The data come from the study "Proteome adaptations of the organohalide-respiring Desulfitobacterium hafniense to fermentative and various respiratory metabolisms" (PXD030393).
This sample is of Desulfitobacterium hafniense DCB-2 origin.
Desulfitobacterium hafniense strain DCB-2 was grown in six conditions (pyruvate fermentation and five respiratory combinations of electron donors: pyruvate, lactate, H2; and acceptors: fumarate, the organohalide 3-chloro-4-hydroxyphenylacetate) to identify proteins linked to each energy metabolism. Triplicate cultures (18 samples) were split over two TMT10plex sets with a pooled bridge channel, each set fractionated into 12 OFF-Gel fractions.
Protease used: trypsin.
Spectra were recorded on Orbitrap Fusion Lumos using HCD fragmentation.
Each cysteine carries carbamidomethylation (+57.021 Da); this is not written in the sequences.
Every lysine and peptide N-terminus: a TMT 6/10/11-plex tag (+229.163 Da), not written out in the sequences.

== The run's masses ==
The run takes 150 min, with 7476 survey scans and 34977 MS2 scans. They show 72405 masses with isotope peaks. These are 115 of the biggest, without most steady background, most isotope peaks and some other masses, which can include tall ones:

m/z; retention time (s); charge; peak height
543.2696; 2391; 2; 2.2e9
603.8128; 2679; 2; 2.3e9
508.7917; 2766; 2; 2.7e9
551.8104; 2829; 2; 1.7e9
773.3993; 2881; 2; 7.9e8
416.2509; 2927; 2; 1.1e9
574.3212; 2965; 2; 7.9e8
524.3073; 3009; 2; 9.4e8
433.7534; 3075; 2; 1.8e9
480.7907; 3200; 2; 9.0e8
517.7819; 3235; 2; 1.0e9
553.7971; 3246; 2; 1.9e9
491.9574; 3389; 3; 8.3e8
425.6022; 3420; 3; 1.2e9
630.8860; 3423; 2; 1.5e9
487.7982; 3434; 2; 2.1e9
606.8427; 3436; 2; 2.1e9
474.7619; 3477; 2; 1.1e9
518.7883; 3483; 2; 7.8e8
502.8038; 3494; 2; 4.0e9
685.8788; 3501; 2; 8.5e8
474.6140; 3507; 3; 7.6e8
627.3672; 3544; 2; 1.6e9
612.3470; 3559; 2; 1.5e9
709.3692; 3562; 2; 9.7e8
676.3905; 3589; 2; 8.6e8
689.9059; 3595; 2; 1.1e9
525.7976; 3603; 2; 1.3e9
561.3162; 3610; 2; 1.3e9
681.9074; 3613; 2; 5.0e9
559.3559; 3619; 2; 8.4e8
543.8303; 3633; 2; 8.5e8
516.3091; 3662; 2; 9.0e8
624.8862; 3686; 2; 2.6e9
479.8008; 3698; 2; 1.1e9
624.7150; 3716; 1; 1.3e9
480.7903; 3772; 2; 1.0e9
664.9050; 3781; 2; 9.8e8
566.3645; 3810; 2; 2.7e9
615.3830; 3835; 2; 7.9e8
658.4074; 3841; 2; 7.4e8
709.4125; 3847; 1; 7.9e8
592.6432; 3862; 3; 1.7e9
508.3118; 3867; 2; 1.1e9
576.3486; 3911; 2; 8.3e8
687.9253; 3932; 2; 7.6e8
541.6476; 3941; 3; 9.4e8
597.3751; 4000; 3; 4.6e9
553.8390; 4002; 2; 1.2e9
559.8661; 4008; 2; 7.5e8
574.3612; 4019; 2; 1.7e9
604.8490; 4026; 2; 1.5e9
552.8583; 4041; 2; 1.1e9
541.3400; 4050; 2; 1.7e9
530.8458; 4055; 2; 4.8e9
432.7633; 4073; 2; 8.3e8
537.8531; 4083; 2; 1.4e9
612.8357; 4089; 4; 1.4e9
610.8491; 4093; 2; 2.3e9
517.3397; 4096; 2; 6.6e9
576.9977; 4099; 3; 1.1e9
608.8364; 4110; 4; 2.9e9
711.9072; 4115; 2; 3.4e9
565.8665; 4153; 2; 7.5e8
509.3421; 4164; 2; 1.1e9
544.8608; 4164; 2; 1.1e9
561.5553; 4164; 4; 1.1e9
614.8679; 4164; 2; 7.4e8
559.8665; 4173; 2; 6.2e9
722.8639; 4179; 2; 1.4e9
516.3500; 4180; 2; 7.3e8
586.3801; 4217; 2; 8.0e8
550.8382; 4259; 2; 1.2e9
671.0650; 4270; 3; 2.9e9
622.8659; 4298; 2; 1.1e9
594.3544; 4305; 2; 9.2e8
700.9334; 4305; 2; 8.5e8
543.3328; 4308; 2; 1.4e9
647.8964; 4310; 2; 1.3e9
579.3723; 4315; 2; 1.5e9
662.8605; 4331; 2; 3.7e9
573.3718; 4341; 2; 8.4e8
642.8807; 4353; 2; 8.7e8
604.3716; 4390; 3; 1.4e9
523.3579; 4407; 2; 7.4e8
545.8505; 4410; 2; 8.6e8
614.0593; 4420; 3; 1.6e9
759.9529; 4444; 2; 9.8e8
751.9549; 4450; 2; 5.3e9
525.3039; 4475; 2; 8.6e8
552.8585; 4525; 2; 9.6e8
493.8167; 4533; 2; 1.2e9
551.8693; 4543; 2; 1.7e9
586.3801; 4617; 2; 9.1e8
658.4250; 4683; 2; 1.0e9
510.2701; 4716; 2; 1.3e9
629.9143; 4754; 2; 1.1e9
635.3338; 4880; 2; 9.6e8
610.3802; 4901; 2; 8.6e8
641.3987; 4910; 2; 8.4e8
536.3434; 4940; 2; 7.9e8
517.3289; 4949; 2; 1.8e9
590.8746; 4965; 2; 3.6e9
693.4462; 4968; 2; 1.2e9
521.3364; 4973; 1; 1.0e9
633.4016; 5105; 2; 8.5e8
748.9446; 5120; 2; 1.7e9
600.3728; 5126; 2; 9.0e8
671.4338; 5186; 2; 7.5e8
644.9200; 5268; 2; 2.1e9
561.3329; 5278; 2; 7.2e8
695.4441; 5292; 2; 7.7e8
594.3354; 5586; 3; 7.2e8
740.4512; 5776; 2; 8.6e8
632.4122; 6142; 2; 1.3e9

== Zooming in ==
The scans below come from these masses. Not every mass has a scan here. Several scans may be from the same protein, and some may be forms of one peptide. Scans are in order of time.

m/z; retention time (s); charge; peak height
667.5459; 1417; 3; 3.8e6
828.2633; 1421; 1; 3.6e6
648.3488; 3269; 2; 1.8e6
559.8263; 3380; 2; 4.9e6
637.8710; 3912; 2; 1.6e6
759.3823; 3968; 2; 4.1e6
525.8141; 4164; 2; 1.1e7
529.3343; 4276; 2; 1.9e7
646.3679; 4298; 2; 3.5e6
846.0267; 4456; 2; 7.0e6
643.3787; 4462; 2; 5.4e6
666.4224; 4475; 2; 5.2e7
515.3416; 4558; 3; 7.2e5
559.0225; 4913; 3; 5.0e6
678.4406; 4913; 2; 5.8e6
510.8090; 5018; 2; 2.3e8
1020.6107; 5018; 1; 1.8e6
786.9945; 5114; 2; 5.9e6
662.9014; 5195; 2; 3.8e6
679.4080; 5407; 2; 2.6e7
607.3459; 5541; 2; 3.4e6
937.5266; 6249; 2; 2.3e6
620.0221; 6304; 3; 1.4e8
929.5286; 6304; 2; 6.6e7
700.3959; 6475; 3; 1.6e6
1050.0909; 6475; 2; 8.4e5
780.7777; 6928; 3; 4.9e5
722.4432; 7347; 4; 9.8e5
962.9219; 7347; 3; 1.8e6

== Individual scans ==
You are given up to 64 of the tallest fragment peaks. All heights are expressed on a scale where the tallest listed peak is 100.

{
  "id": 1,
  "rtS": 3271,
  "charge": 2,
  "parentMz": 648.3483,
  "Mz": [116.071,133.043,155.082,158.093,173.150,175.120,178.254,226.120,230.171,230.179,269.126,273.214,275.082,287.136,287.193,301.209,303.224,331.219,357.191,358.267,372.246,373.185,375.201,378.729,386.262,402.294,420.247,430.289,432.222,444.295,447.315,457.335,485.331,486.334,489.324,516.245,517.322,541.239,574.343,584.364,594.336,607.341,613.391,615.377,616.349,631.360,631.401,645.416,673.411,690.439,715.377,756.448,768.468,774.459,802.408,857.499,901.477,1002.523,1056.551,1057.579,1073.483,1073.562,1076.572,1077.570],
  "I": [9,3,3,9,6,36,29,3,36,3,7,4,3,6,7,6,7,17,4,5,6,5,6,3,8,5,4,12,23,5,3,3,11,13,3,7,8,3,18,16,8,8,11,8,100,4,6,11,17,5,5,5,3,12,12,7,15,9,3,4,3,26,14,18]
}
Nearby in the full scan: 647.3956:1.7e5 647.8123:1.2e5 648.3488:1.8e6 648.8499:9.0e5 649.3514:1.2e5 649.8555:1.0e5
First choice: TVSGVTM(+15.99)AER
Match confidence: 99%
Fragment matches: y1 at 175.120, y3 at 375.201, b1 at 331.219, b2 at 430.289, b3 at 517.322, b4 at 574.343, b5 at 673.411, b6 at 774.459, y1-NH3 at 158.093, y2-NH3 at 287.136, y3-H2O at 357.191, y7-CH4SO at 715.377, y8-CH4SO at 802.408, y9-CH4SO at 901.477, b6-H2O at 756.448, b7-CH4SO at 857.499, b9-CH4SO at 1057.579, a1 at 303.224, a2 at 402.294, a3 at 489.324, a5 at 645.416, prec-CH4SO++ at 616.349, cleaved tag at 230.171

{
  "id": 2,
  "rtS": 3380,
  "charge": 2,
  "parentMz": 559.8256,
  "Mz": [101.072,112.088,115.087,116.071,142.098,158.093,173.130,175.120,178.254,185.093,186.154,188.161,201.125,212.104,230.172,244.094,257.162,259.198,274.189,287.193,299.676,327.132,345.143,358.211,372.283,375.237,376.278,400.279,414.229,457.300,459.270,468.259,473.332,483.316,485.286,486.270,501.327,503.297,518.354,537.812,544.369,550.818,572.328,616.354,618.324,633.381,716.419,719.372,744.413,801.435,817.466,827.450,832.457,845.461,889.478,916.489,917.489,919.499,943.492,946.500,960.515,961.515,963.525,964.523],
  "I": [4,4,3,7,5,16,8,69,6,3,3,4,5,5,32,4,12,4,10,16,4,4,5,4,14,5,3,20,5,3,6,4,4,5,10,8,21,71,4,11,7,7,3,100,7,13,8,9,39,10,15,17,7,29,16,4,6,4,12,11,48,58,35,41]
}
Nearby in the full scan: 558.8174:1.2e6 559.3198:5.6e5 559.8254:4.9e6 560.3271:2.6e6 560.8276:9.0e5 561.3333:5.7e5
First choice: GLTDQTVR
Match confidence: 99%
Fragment matches: y1 at 175.120, y2 at 274.189, y3 at 375.237, y4 at 503.297, y5 at 618.324, y6 at 719.372, y7 at 832.457, b1 at 287.193, b2 at 400.279, b3 at 501.327, b4 at 616.354, b5 at 744.413, b6 at 845.461, y1-NH3 at 158.093, y2-NH3 at 257.162, y3-NH3 at 358.211, y4-H2O at 485.286, y4-NH3 at 486.270, b3-H2O at 483.316, b6-H2O at 827.450, a1 at 259.198, a2 at 372.283, a3 at 473.332, a5 at 716.419, a6 at 817.466, prec-H2O++ at 550.818, int TV-CO at 173.130, int TV at 201.125, int DQ at 244.094, int TDQ-H2O at 327.132, int TDQ at 345.143, imm. Q at 101.072, imm. R-NH3 at 112.088, cleaved tag at 230.172

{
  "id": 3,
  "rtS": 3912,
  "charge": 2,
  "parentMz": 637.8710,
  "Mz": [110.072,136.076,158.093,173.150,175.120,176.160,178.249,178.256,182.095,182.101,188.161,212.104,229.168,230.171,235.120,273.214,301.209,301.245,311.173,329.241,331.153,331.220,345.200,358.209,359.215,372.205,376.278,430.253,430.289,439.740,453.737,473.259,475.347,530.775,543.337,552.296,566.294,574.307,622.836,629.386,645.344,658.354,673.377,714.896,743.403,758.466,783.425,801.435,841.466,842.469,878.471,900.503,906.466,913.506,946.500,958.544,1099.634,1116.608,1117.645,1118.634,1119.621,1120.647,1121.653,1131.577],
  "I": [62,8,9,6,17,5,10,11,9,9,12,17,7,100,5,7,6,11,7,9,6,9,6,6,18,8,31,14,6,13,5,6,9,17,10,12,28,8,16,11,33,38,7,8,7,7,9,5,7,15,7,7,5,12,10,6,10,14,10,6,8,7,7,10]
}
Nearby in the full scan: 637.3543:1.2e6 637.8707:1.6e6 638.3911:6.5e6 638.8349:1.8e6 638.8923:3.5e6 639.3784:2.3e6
First choice: VTLTNAEAAR
Match confidence: 90%
Fragment matches: y1 at 175.120, y9 at 946.500, b1 at 329.241, b2 at 430.289, b5 at 758.466, b7 at 958.544, y1-NH3 at 158.093, a1 at 301.245, cleaved tag at 230.171

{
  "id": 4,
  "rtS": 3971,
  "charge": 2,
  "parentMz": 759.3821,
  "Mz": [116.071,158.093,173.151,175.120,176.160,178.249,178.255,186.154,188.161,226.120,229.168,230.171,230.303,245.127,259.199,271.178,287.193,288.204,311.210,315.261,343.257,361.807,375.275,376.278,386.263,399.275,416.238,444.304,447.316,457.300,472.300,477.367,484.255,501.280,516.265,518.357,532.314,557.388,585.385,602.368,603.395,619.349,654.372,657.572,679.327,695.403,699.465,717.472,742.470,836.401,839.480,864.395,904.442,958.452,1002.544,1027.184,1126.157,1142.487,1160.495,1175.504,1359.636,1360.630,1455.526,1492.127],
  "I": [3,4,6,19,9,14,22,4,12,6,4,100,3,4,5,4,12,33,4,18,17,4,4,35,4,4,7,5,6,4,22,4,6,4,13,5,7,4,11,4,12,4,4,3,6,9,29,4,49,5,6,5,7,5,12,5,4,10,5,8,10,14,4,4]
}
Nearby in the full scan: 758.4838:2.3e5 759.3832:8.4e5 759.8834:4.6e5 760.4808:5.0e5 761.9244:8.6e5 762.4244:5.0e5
First choice: LGCSGCYDK
Match confidence: 90%
Fragment matches: y1 at 376.278, y3 at 654.372, y6 at 958.452, y8 at 1175.504, b1 at 343.257, b6 at 864.395, b8 at 1142.487, a1 at 315.261, a3 at 532.314, a6 at 836.401, cleaved tag at 230.171

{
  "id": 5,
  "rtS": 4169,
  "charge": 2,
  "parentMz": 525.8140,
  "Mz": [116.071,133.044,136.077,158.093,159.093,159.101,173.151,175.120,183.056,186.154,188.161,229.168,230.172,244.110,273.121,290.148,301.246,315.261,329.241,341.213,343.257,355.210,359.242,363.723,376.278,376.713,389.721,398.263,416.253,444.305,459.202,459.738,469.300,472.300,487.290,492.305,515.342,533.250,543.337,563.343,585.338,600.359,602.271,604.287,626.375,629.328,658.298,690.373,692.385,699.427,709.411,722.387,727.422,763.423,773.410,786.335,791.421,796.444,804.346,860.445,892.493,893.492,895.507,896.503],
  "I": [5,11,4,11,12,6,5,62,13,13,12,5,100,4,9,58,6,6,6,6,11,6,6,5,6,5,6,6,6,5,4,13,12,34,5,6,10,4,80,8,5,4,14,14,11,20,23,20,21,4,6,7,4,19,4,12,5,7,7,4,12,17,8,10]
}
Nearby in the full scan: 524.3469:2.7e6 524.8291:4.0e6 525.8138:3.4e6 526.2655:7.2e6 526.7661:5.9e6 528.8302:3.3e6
First choice: VYAEALR
Match confidence: 95%
Fragment matches: y1 at 175.120, y3 at 359.242, y6 at 722.387, b1 at 329.241, b2 at 492.305, b3 at 563.343, b4 at 692.385, b5 at 763.423, y1-NH3 at 158.093, a1 at 301.246, imm. Y at 136.077, cleaved tag at 230.172

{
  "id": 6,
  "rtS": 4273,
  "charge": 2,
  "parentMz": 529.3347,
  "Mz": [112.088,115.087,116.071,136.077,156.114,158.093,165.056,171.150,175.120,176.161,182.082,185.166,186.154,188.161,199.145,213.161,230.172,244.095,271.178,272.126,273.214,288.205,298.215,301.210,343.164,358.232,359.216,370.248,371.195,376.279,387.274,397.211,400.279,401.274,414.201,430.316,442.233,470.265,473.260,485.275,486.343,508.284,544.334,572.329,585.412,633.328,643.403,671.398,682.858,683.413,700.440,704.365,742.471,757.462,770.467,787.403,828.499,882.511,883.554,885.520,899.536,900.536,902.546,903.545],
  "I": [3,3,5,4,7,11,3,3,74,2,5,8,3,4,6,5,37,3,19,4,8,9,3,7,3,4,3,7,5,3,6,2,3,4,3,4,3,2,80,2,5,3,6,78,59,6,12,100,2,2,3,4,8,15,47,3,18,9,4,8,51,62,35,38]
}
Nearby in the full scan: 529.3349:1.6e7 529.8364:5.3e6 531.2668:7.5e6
First choice: AGDVVVIR
Match confidence: 99%
Fragment matches: y1 at 175.120, y2 at 288.205, y3 at 387.274, y4 at 486.343, y5 at 585.412, y6 at 700.440, y7 at 757.462, b1 at 301.210, b2 at 358.232, b3 at 473.260, b4 at 572.329, b5 at 671.398, b6 at 770.467, b7 at 883.554, y1-NH3 at 158.093, y2-NH3 at 271.178, y3-NH3 at 370.248, y6-NH3 at 683.413, a1 at 273.214, a4 at 544.334, a5 at 643.403, a6 at 742.471, int VV-CO at 171.150, int VI-CO at 185.166, int VV at 199.145, int VI at 213.161, int GDV at 272.126, int VVV at 298.215, int GDVV at 371.195, imm. R-NH3 at 112.088, cleaved tag at 230.172

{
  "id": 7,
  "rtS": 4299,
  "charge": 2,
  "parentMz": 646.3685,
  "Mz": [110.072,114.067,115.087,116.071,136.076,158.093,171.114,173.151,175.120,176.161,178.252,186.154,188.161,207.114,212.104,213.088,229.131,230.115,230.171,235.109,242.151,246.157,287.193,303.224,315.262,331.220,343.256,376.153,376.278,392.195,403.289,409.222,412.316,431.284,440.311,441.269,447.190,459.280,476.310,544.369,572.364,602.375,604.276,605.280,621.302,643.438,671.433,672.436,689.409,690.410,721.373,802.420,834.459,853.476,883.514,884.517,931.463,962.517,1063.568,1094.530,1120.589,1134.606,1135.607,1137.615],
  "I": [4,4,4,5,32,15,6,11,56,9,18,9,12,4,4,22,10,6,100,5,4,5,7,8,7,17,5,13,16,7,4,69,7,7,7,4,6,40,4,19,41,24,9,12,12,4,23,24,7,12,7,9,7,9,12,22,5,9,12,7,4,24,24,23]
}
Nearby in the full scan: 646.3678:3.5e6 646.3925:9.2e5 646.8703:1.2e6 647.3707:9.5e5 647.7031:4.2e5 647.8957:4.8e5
First choice: TQIVPDYAR
Match confidence: 99%
Fragment matches: y1 at 175.120, y2 at 246.157, y3 at 409.222, y5 at 621.302, b1 at 331.220, b2 at 459.280, b3 at 572.364, b4 at 671.433, b6 at 883.514, y1-NH3 at 158.093, y2-NH3 at 229.131, y3-NH3 at 392.195, y5-NH3 at 604.276, b2-H2O at 441.269, a1 at 303.224, a2 at 431.284, a3 at 544.369, a4 at 643.438, int YA-CO at 207.114, int PD at 213.088, int YA at 235.109, int QI at 242.151, int PDY at 376.153, int PDYA at 447.190, imm. Y at 136.076, cleaved tag at 230.171

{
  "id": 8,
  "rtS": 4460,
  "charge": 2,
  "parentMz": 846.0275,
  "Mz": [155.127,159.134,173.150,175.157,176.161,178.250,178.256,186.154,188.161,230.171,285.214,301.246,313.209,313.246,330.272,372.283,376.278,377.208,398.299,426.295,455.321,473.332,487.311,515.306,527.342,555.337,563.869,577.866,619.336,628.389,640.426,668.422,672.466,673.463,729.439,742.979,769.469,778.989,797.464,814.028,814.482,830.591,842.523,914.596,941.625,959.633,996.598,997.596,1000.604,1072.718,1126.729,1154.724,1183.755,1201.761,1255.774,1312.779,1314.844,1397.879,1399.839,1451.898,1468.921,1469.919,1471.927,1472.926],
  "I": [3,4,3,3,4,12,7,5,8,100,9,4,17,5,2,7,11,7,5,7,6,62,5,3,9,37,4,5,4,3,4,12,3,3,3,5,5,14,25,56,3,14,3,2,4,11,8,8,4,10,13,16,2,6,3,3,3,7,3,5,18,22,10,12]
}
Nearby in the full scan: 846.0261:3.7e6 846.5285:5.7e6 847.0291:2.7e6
First choice: M(+15.99)LEIEKPK
Match confidence: 99%
Fragment matches: y1 at 376.278, y2 at 473.332, y3 at 830.591, y4 at 959.633, y5 at 1072.718, y6 at 1201.761, y7 at 1314.844, b1 at 377.208, b3 at 619.336, y2-H2O at 455.321, y4-H2O at 941.625, y6-H2O at 1183.755, b2-CH4SO at 426.295, b3-CH4SO at 555.337, b4-CH4SO at 668.422, b5-CH4SO at 797.464, b6-CH4SO at 1154.724, prec-CH4SO++ at 814.028, cleaved tag at 230.171

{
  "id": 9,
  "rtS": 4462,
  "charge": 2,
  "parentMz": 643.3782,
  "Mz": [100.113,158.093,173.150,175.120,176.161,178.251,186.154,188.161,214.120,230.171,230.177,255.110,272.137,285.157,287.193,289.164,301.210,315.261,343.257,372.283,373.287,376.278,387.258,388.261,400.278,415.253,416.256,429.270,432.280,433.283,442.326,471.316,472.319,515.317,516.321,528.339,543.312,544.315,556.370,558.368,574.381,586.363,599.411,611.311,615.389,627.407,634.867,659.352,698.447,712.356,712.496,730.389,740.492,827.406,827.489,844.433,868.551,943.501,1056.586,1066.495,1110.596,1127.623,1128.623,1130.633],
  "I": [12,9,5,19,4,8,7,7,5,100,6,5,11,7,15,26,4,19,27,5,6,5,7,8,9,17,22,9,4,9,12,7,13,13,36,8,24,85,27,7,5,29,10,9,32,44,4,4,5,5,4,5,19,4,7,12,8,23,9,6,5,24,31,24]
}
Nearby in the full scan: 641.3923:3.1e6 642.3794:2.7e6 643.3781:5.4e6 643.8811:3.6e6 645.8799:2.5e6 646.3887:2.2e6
First choice: LVNALQENR
Match confidence: 99%
Fragment matches: y1 at 175.120, y2 at 289.164, y5 at 659.352, y6 at 730.389, y7 at 844.433, y8 at 943.501, b1 at 343.257, b2 at 442.326, b3 at 556.370, b4 at 627.407, b5 at 740.492, b6 at 868.551, y1-NH3 at 158.093, y2-NH3 at 272.137, y7-NH3 at 827.406, a1 at 315.261, a4 at 599.411, a5 at 712.496, prec-NH3++ at 634.867, int VNA at 285.157, cleaved tag at 230.171

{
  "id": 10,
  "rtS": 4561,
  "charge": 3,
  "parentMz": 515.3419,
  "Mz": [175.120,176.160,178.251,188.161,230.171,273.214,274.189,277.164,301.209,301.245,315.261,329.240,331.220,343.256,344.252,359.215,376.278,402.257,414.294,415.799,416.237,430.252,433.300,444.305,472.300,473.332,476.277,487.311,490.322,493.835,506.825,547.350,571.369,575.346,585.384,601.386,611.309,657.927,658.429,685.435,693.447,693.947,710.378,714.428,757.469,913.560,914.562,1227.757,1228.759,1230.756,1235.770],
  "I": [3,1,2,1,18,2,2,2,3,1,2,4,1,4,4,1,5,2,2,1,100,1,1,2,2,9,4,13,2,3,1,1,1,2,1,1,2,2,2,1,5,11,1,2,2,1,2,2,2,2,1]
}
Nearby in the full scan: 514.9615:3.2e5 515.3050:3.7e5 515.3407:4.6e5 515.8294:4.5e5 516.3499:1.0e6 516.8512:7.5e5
Compared with scan 8, this peptide measures about 147.04 Da lighter. Recurring here: that scan's y1 and y2. Shifted by that mass: scan 8's b3 to 472.300 (b2 here).
First choice: LEIEKPK
Match confidence: 90%
Fragment matches: y1 at 376.278, y2 at 473.332, y3++ at 415.799, y6++ at 601.386, b1 at 343.256, b2 at 472.300, b3 at 585.384, b4 at 714.428, a1 at 315.261, a2 at 444.305, cleaved tag at 230.171

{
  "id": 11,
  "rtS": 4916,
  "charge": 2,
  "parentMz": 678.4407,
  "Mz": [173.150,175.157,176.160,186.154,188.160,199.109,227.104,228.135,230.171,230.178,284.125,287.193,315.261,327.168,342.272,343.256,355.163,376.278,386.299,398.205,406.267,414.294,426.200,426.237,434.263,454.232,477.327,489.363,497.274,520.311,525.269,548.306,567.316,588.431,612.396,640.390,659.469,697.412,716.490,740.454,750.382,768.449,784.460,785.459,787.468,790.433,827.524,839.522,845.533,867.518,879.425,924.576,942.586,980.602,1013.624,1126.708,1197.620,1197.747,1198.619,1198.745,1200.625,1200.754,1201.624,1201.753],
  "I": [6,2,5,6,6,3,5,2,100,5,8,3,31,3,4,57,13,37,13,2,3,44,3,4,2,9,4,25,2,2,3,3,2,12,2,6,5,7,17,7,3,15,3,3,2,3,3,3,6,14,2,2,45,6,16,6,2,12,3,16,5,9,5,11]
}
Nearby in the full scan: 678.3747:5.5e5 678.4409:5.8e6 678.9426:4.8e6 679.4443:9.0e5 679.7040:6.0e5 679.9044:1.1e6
First choice: LAPEGAVIK
Match confidence: 99%
Fragment matches: y1 at 376.278, y2 at 489.363, y3 at 588.431, y4 at 659.469, y5 at 716.490, y6 at 845.533, y7 at 942.586, y8 at 1013.624, b1 at 343.256, b2 at 414.294, b4 at 640.390, b5 at 697.412, b6 at 768.449, b7 at 867.518, b8 at 980.602, y6-H2O at 827.524, y7-H2O at 924.576, a1 at 315.261, a2 at 386.299, a4 at 612.396, a6 at 740.454, a7 at 839.522, int PE-CO at 199.109, int PE at 227.104, int GAV at 228.135, int PEG at 284.125, int APEG at 355.163, int PEGAV at 454.232, int PEGAVI at 567.316, cleaved tag at 230.171

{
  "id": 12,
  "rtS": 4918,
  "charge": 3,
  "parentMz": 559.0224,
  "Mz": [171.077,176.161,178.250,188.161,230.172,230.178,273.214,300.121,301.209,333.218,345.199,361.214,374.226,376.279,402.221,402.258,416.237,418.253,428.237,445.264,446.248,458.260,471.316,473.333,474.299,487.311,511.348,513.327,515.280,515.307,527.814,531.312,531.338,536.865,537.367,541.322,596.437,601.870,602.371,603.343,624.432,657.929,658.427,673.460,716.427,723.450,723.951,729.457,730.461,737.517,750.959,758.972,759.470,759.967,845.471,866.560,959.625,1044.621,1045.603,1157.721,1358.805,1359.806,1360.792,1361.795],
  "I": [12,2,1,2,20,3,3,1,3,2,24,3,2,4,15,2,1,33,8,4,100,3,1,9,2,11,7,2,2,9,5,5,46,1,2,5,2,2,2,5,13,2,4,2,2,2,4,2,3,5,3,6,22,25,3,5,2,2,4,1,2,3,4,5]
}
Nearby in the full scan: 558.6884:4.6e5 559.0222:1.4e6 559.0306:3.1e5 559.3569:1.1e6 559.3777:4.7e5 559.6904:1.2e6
Relative to scan 8, this peptide measures about 16.00 Da lighter. The peaks in common include that scan's y1 and y2. Moved by the same mass: that scan's b1 to 361.214, b3 to 603.343.
First choice: MLEIEKPK
Match confidence: 85%
Alternative assignments: something else (prob. 15%)
Fragment matches: y1 at 376.279, y2 at 473.333, y5++ at 536.865, y7++ at 657.929, b1 at 361.214, b2 at 474.299, b3 at 603.343, b4 at 716.427, b5 at 845.471, b6++ at 601.870, y4-H2O++ at 471.316, a1 at 333.218, cleaved tag at 230.172, y5++ isotope at 537.367, b6++ isotope at 602.371

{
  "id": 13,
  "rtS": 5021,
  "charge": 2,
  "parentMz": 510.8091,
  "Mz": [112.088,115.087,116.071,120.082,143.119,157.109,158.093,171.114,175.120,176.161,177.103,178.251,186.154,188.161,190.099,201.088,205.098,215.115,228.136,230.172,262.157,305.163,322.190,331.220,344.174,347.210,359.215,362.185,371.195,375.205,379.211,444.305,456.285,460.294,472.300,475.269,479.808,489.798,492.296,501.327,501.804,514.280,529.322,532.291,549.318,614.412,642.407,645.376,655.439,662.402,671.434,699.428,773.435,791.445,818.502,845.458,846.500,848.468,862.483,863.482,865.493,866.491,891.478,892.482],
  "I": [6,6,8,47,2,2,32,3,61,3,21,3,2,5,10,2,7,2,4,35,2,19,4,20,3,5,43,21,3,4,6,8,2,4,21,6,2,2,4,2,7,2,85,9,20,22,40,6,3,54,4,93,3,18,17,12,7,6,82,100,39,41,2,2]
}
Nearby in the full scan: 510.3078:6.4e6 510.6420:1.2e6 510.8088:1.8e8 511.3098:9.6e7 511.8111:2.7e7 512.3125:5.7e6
First choice: ELGLGFR
Match confidence: 99%
Fragment matches: y1 at 175.120, y2 at 322.190, y3 at 379.211, y4 at 492.296, y5 at 549.318, y6 at 662.402, b1 at 359.215, b2 at 472.300, b3 at 529.322, b4 at 642.407, b5 at 699.428, b6 at 846.500, y1-H2O at 157.109, y1-NH3 at 158.093, y2-NH3 at 305.163, y3-NH3 at 362.185, y4-NH3 at 475.269, y5-NH3 at 532.291, y6-NH3 at 645.376, a1 at 331.220, a2 at 444.305, a3 at 501.327, a4 at 614.412, a5 at 671.434, a6 at 818.502, prec-H2O++ at 501.804, int LG-CO at 143.119, int LG at 171.114, int GF-CO at 177.103, int GF at 205.098, int GLG at 228.136, int GLGF at 375.205, imm. R-NH3 at 112.088, imm. F at 120.082, cleaved tag at 230.172

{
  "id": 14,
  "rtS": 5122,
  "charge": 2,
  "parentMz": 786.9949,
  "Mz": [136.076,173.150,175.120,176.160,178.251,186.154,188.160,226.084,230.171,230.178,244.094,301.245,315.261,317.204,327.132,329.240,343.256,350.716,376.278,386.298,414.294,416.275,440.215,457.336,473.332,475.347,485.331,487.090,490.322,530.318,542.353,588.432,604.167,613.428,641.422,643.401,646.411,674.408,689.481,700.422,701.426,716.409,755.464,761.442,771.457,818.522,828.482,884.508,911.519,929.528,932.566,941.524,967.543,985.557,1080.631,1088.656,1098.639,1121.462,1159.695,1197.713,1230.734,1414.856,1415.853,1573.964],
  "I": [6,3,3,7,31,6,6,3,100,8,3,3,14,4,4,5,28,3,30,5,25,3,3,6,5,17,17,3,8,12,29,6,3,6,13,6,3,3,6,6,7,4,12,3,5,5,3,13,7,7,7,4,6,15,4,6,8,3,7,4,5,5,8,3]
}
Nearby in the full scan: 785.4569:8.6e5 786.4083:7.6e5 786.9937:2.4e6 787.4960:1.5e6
First choice: LAAGVNETIVK
Match confidence: 99%
Fragment matches: y1 at 376.278, y2 at 475.347, y3 at 588.432, y4 at 689.481, y5 at 818.522, y6 at 932.566, y8 at 1088.656, y9 at 1159.695, y10 at 1230.734, b1 at 343.256, b2 at 414.294, b3 at 485.331, b4 at 542.353, b5 at 641.422, b6 at 755.464, b7 at 884.508, b8 at 985.557, b9 at 1098.639, b10 at 1197.713, b8-H2O at 967.543, b9-H2O at 1080.631, a1 at 315.261, a2 at 386.298, a3 at 457.336, a5 at 613.428, int NE-H2O at 226.084, int NE at 244.094, cleaved tag at 230.171

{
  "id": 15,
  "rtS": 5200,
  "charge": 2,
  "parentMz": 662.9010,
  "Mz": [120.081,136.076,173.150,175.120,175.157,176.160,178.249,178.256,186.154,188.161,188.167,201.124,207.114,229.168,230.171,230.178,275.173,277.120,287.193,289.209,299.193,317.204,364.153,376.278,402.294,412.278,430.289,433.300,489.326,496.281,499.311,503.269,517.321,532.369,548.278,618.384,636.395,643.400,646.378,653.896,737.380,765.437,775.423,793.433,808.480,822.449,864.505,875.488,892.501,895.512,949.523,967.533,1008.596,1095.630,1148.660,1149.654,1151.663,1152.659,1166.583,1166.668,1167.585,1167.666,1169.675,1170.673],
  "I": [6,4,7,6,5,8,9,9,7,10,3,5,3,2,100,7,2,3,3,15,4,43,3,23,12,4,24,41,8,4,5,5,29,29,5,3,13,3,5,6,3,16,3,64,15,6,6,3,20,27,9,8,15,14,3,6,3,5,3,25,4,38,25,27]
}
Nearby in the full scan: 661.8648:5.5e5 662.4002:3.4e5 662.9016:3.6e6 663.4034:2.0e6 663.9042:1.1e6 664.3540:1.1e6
First choice: SLSFEVGK
Match confidence: 99%
Fragment matches: y1 at 376.278, y2 at 433.300, y3 at 532.369, y5 at 808.480, y6 at 895.512, y7 at 1008.596, b1 at 317.204, b2 at 430.289, b3 at 517.321, b5 at 793.433, b6 at 892.501, b7 at 949.523, y4-H2O at 643.400, b2-H2O at 412.278, b3-H2O at 499.311, b4-H2O at 646.378, b5-H2O at 775.423, a1 at 289.209, a2 at 402.294, a3 at 489.326, a5 at 765.437, a6 at 864.505, prec-H2O++ at 653.896, int LS at 201.124, int FE at 277.120, int SFE at 364.153, imm. F at 120.081, cleaved tag at 230.171

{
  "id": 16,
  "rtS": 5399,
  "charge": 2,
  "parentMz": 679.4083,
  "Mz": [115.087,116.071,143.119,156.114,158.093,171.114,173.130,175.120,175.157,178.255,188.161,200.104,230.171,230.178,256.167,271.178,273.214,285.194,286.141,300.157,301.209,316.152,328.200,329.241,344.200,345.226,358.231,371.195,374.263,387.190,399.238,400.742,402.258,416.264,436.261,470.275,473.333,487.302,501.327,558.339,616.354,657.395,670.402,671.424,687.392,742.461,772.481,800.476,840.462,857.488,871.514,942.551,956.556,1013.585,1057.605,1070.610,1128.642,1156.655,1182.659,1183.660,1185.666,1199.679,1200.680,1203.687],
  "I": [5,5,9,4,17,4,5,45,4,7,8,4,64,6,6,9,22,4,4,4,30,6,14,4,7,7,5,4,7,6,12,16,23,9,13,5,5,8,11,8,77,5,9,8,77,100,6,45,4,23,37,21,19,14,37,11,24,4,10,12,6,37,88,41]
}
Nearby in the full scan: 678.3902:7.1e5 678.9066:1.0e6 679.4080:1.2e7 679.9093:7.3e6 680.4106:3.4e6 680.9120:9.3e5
First choice: ATVDALAAAGLR
Match confidence: 99%
Fragment matches: y1 at 175.120, y3 at 345.226, y4 at 416.264, y5 at 487.302, y6 at 558.339, y7 at 671.424, y8 at 742.461, y9 at 857.488, y10 at 956.556, y11 at 1057.605, b1 at 301.209, b2 at 402.258, b3 at 501.327, b4 at 616.354, b5 at 687.392, b6 at 800.476, b7 at 871.514, b8 at 942.551, b9 at 1013.585, b10 at 1070.610, y1-NH3 at 158.093, y2-NH3 at 271.178, y3-NH3 at 328.200, y4-NH3 at 399.238, y5-NH3 at 470.275, y9-NH3 at 840.462, a1 at 273.214, a2 at 374.263, a3 at 473.333, a6 at 772.481, prec-H2O++ at 670.402, int GL-CO at 143.119, int GL at 171.114, int AAG at 200.104, int ALA at 256.167, int VDA at 286.141, int DAL at 300.157, int TVD at 316.152, int DALA at 371.195, int TVDA at 387.190, cleaved tag at 230.171

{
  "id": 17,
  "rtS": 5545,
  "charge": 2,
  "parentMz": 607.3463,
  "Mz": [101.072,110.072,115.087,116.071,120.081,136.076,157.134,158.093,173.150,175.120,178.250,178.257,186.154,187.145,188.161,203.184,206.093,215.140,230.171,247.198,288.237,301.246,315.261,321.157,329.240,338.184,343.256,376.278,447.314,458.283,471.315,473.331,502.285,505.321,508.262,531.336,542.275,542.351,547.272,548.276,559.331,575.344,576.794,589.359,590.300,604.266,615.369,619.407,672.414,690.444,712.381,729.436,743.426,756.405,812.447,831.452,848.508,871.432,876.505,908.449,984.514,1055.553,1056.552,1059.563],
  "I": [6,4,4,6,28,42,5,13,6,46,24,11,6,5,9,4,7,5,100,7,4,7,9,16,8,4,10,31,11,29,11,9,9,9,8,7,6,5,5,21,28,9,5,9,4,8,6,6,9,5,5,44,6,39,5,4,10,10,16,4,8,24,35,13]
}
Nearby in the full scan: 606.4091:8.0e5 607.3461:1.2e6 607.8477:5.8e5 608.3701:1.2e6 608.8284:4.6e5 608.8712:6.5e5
First choice: LDTIGFYR
Match confidence: 99%
Fragment matches: y1 at 175.120, y2 at 338.184, y4 at 542.275, y6 at 756.405, y7 at 871.432, b1 at 343.256, b2 at 458.283, b3 at 559.331, b4 at 672.414, b5 at 729.436, b6 at 876.505, y1-NH3 at 158.093, y2-NH3 at 321.157, a1 at 315.261, a3 at 531.336, a6 at 848.508, int TI-CO at 187.145, int TI at 215.140, imm. F at 120.081, imm. Y at 136.076, cleaved tag at 230.171

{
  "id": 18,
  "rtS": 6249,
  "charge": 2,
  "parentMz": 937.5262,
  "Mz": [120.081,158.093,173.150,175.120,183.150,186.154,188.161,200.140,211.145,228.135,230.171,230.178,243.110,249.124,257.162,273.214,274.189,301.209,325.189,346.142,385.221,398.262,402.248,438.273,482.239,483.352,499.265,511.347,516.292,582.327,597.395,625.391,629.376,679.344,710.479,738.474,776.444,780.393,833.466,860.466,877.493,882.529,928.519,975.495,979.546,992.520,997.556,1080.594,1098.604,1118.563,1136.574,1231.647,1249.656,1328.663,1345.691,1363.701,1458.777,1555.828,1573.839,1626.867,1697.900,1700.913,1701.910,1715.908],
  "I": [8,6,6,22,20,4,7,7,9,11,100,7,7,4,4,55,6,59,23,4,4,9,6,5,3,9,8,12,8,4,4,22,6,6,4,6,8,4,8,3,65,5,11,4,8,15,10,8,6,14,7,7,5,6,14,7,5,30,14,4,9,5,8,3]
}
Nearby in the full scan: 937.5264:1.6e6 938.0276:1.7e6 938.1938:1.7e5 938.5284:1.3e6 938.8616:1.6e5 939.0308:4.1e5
First choice: no reliable match

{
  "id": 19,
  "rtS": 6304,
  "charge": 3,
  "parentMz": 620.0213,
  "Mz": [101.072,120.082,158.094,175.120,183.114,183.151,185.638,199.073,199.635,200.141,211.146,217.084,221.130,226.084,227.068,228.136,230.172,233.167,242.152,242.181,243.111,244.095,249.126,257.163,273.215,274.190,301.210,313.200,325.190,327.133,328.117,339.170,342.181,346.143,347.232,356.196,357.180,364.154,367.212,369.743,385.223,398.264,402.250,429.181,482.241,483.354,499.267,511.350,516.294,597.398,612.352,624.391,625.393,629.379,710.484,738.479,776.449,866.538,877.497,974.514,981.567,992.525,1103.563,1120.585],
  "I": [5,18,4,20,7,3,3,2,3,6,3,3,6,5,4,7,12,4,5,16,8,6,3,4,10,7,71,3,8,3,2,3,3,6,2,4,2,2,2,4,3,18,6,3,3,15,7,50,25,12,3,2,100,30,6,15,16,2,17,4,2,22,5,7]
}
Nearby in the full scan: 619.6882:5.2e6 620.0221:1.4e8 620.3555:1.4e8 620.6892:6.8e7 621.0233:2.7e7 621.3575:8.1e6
First choice: APINLQDTFLNQVR
Match confidence: 99%
Fragment matches: y1 at 175.120, y2 at 274.190, y3 at 402.250, y4 at 516.294, y5 at 629.379, y6 at 776.449, y7 at 877.497, y8 at 992.525, y9 at 1120.585, b1 at 301.210, b2 at 398.264, b3 at 511.350, b4 at 625.393, b5 at 738.479, b6 at 866.538, b7 at 981.567, y1-NH3 at 158.094, y2-NH3 at 257.163, y3-NH3 at 385.223, y4-NH3 at 499.267, y5-NH3 at 612.352, y8-H2O at 974.514, y9-NH3 at 1103.563, a1 at 273.215, a3 at 483.354, a4 at 597.398, a5 at 710.484, int PI-CO at 183.151, int DT-H2O at 199.073, int IN-CO at 200.141, int PI at 211.146, int DT at 217.084, int TF-CO at 221.130, int IN at 228.136, int LQ at 242.152, int NQ at 243.111, int QD at 244.095, int TF at 249.126, int PIN at 325.190, int NQV at 342.181, int DTF-H2O at 346.143, int NLQ at 356.196, int LQD at 357.180, int DTF at 364.154, imm. Q at 101.072, imm. F at 120.082, cleaved tag at 230.172

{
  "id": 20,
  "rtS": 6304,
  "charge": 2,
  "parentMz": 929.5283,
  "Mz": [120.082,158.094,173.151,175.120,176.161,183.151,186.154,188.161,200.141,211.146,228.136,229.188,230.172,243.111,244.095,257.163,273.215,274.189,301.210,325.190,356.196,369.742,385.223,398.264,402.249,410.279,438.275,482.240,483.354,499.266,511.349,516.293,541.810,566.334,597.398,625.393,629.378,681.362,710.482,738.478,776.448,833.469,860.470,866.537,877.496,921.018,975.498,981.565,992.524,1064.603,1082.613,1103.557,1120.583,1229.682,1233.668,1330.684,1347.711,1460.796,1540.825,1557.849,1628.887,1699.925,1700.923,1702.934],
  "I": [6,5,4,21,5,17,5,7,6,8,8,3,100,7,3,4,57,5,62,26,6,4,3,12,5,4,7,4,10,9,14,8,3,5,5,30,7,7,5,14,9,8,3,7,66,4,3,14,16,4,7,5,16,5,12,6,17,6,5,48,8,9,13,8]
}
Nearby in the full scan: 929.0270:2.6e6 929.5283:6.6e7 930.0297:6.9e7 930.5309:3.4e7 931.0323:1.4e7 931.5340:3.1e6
Same neutral mass as scan 19, in a different charge state and at about the same time. Shared peaks include that scan's y2, y3, y4, y5, y6, y7, y8 and y9.
First choice: APINLQDTFLNQVR
Match confidence: 99%
Fragment matches: y1 at 175.120, y2 at 274.189, y3 at 402.249, y4 at 516.293, y5 at 629.378, y6 at 776.448, y7 at 877.496, y8 at 992.524, y9 at 1120.583, y10 at 1233.668, y11 at 1347.711, y12 at 1460.796, y13 at 1557.849, b1 at 301.210, b2 at 398.264, b3 at 511.349, b4 at 625.393, b5 at 738.478, b6 at 866.537, b7 at 981.565, b8 at 1082.613, b9 at 1229.682, y1-NH3 at 158.094, y2-NH3 at 257.163, y3-NH3 at 385.223, y4-NH3 at 499.266, y7-NH3 at 860.470, y8-NH3 at 975.498, y9-NH3 at 1103.557, y11-NH3 at 1330.684, y13-NH3 at 1540.825, b8-H2O at 1064.603, a1 at 273.215, a3 at 483.354, a4 at 597.398, a5 at 710.482, prec-NH3++ at 921.018, int PI-CO at 183.151, int IN-CO at 200.141, int PI at 211.146, int IN at 228.136, int NQ at 243.111, int QD at 244.095, int PIN at 325.190, int NLQ at 356.196, int PINL at 438.275, int PINLQ at 566.334, int PINLQD at 681.362, imm. F at 120.082, cleaved tag at 230.172

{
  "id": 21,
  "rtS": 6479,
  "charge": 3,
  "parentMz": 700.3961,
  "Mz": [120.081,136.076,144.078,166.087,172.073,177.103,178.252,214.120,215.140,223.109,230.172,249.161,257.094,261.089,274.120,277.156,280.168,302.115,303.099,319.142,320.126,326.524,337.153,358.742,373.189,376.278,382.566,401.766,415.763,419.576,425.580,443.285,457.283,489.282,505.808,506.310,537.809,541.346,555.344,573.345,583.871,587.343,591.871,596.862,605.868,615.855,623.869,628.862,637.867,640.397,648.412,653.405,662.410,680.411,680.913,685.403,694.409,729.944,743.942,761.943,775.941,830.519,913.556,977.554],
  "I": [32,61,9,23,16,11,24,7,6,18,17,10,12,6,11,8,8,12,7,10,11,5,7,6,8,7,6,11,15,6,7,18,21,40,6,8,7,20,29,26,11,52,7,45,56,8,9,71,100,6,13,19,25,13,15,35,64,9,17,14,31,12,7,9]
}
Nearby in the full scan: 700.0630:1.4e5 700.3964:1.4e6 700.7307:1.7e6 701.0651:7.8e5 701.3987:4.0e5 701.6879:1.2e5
First choice: KENM(+15.99)PVTIYLVNGF
Match confidence: 99%
Fragment matches: y1 at 166.087, y2 at 223.109, y3 at 337.153, b2++ at 358.742, b3 at 830.519, b3++ at 415.763, b4 at 977.554, b4++ at 489.282, b5++ at 537.809, b6++ at 587.343, b7++ at 637.867, b8++ at 694.409, b9++ at 775.941, y3-H2O at 319.142, y3-NH3 at 320.126, b4-CH4SO at 913.556, b7-H2O++ at 628.862, b8-H2O++ at 685.403, int NG-CO at 144.078, int NG at 172.073, int VN at 214.120, int TI at 215.140, int IY-CO at 249.161, int IY at 277.156, imm. F at 120.081, imm. Y at 136.076, cleaved tag at 230.172

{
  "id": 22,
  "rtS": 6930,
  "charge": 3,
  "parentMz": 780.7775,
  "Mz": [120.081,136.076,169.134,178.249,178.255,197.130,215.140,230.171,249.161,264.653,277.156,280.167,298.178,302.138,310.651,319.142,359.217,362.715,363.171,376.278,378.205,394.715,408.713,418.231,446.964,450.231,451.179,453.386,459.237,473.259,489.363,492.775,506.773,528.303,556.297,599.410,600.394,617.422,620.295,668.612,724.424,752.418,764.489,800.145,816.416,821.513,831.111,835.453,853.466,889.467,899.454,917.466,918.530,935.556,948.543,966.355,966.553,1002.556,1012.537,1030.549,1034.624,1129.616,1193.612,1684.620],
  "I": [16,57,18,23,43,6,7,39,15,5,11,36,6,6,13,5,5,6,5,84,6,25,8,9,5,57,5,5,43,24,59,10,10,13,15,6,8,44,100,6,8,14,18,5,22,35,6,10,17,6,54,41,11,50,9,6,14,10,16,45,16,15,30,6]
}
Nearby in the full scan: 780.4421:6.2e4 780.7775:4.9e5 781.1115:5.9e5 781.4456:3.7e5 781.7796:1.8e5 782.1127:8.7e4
First choice: ENM(+15.99)PVTIYLVNGFQLK
Match confidence: 99%
Fragment matches: y1 at 376.278, y2 at 489.363, y3 at 617.422, y4 at 764.489, y5 at 821.513, y6 at 935.556, y7 at 1034.624, b1 at 359.217, b2 at 473.259, b3 at 620.295, b5 at 816.416, b6 at 917.466, b7 at 1030.549, b8 at 1193.612, y3-H2O at 599.410, y3-NH3 at 600.394, y6-NH3 at 918.530, b3-CH4SO at 556.297, b5-CH4SO at 752.418, b6-CH4SO at 853.466, b6-H2O at 899.454, b7-CH4SO at 966.553, b7-H2O at 1012.537, b8-CH4SO at 1129.616, a6 at 889.467, a7 at 1002.556, int PV-CO at 169.134, int PV at 197.130, int TI at 215.140, int IY-CO at 249.161, int IY at 277.156, int PVT-H2O at 280.167, int PVT at 298.178, int NGF at 319.142, int TIY at 378.205, imm. F at 120.081, imm. Y at 136.076, cleaved tag at 230.171

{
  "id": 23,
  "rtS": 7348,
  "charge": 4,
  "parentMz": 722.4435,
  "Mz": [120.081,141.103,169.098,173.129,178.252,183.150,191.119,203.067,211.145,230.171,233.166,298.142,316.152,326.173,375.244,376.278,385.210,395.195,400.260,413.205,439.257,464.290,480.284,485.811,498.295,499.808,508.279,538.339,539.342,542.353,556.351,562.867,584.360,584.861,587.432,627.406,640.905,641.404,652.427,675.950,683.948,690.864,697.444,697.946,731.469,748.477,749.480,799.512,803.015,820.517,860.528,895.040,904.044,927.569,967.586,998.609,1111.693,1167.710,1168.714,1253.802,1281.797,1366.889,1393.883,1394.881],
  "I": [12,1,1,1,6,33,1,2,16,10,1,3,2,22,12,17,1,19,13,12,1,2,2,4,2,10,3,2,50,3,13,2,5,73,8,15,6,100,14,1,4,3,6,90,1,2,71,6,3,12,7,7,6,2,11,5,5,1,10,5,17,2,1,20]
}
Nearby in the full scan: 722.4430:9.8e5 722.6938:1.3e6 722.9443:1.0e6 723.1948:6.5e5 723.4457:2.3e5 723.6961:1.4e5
First choice: KPDQAIGIIPIDSIFAPIYK
Match confidence: 99%
Fragment matches: y1 at 376.278, y2 at 539.342, y3 at 652.427, y4 at 749.480, y4++ at 375.244, y5 at 820.517, y6 at 967.586, y8 at 1167.710, y8++ at 584.360, b1 at 587.432, b3 at 799.512, b3++ at 400.260, b4 at 927.569, b4++ at 464.290, b5 at 998.609, b5++ at 499.808, b6 at 1111.693, b6++ at 556.351, b7 at 1168.714, b7++ at 584.861, b8 at 1281.797, b8++ at 641.404, b9 at 1394.881, b9++ at 697.946, b11++ at 803.015, b12++ at 860.528, b13++ at 904.044, y4-H2O at 731.469, b13-H2O++ at 895.040, a8 at 1253.802, a9 at 1366.889, int AP-CO at 141.103, int AP at 169.098, int IP-CO at 183.150, int DS at 203.067, int IP at 211.145, int IDS-H2O at 298.142, int IDS at 316.152, int PID at 326.173, int PIDS at 413.205, int IPID at 439.257, imm. F at 120.081, cleaved tag at 230.171

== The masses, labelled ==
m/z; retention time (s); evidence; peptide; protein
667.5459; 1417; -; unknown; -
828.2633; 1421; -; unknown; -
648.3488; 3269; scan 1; TVSGVTM(+15.99)AER; ilvD
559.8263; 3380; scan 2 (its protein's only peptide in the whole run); GLTDQTVR; Glycosyl transferase family 2 (B8FWH8) (rests on one peptide)
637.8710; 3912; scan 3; VTLTNAEAAR; histidine kinase (B8FUP6)
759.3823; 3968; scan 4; LGCSGCYDK; UvrB/UvrC protein (B8G1T1)
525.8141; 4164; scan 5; VYAEALR; histidine kinase (B8FUP6)
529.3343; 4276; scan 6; AGDVVVIR; ilvD
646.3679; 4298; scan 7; TQIVPDYAR; Undecaprenyl-phosphate glucose phosphotransferase (B8FWH9)
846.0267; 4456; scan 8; M(+15.99)LEIEKPK; rpoA
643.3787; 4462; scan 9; LVNALQENR; Undecaprenyl-phosphate glucose phosphotransferase (B8FWH9)
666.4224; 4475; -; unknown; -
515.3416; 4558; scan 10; LEIEKPK; rpoA
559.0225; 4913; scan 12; MLEIEKPK; rpoA
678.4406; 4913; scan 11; LAPEGAVIK; ilvD
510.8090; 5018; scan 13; ELGLGFR; rpoA
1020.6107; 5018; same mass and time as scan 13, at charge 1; ELGLGFR; rpoA
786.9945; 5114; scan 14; LAAGVNETIVK; CoA-substrate-specific enzyme activase (B8FVK1)
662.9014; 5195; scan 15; SLSFEVGK; Undecaprenyl-phosphate glucose phosphotransferase (B8FWH9)
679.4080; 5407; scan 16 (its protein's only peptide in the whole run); ATVDALAAAGLR; Cobalamin B12-binding domain protein (B8FSB4) (rests on one peptide)
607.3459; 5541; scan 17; LDTIGFYR; CoA-substrate-specific enzyme activase (B8FVK1)
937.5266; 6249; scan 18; unknown; -
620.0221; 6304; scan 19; APINLQDTFLNQVR; hfq
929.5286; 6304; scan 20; APINLQDTFLNQVR; hfq
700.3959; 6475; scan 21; KENM(+15.99)PVTIYLVNGF; hfq
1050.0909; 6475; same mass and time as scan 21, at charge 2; KENM(+15.99)PVTIYLVNGF; hfq
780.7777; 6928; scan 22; ENM(+15.99)PVTIYLVNGFQLK; hfq
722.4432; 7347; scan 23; KPDQAIGIIPIDSIFAPIYK; rpoA
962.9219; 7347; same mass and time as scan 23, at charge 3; KPDQAIGIIPIDSIFAPIYK; rpoA

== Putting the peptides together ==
- Scans 1, 6 and 11: 3 peptides of Dihydroxy-acid dehydratase (ilvD, B8FU95). These scans cover residues 339-348, 380-388 and 423-430 of its 563 residues.
- Scans 3 and 5: 2 peptides of histidine kinase (Dhaf_4311, B8FUP6). These scans cover residues 237-246 and 329-335 of its 533 residues.
- Scans 7, 9 and 15: 3 peptides of Undecaprenyl-phosphate glucose phosphotransferase (Dhaf_4475, B8FWH9). These scans cover residues 74-81, 157-165 and 235-243 of its 463 residues.
- Scans 8, 10, 12, 13 and 23: 4 peptides of DNA-directed RNA polymerase subunit alpha (rpoA, B8G1Z4). These scans cover residues 1-8, 156-175 and 305-311 of its 315 residues.
- Scans 14 and 17: 2 peptides of CoA-substrate-specific enzyme activase (Dhaf_4398, B8FVK1). These scans cover residues 36-43 and 191-201 of its 266 residues.
- Scans 19, 20, 21 and 22: 3 peptides of RNA-binding protein Hfq (hfq, B8FWE3). These scans cover residues 4-34 of its 83 residues.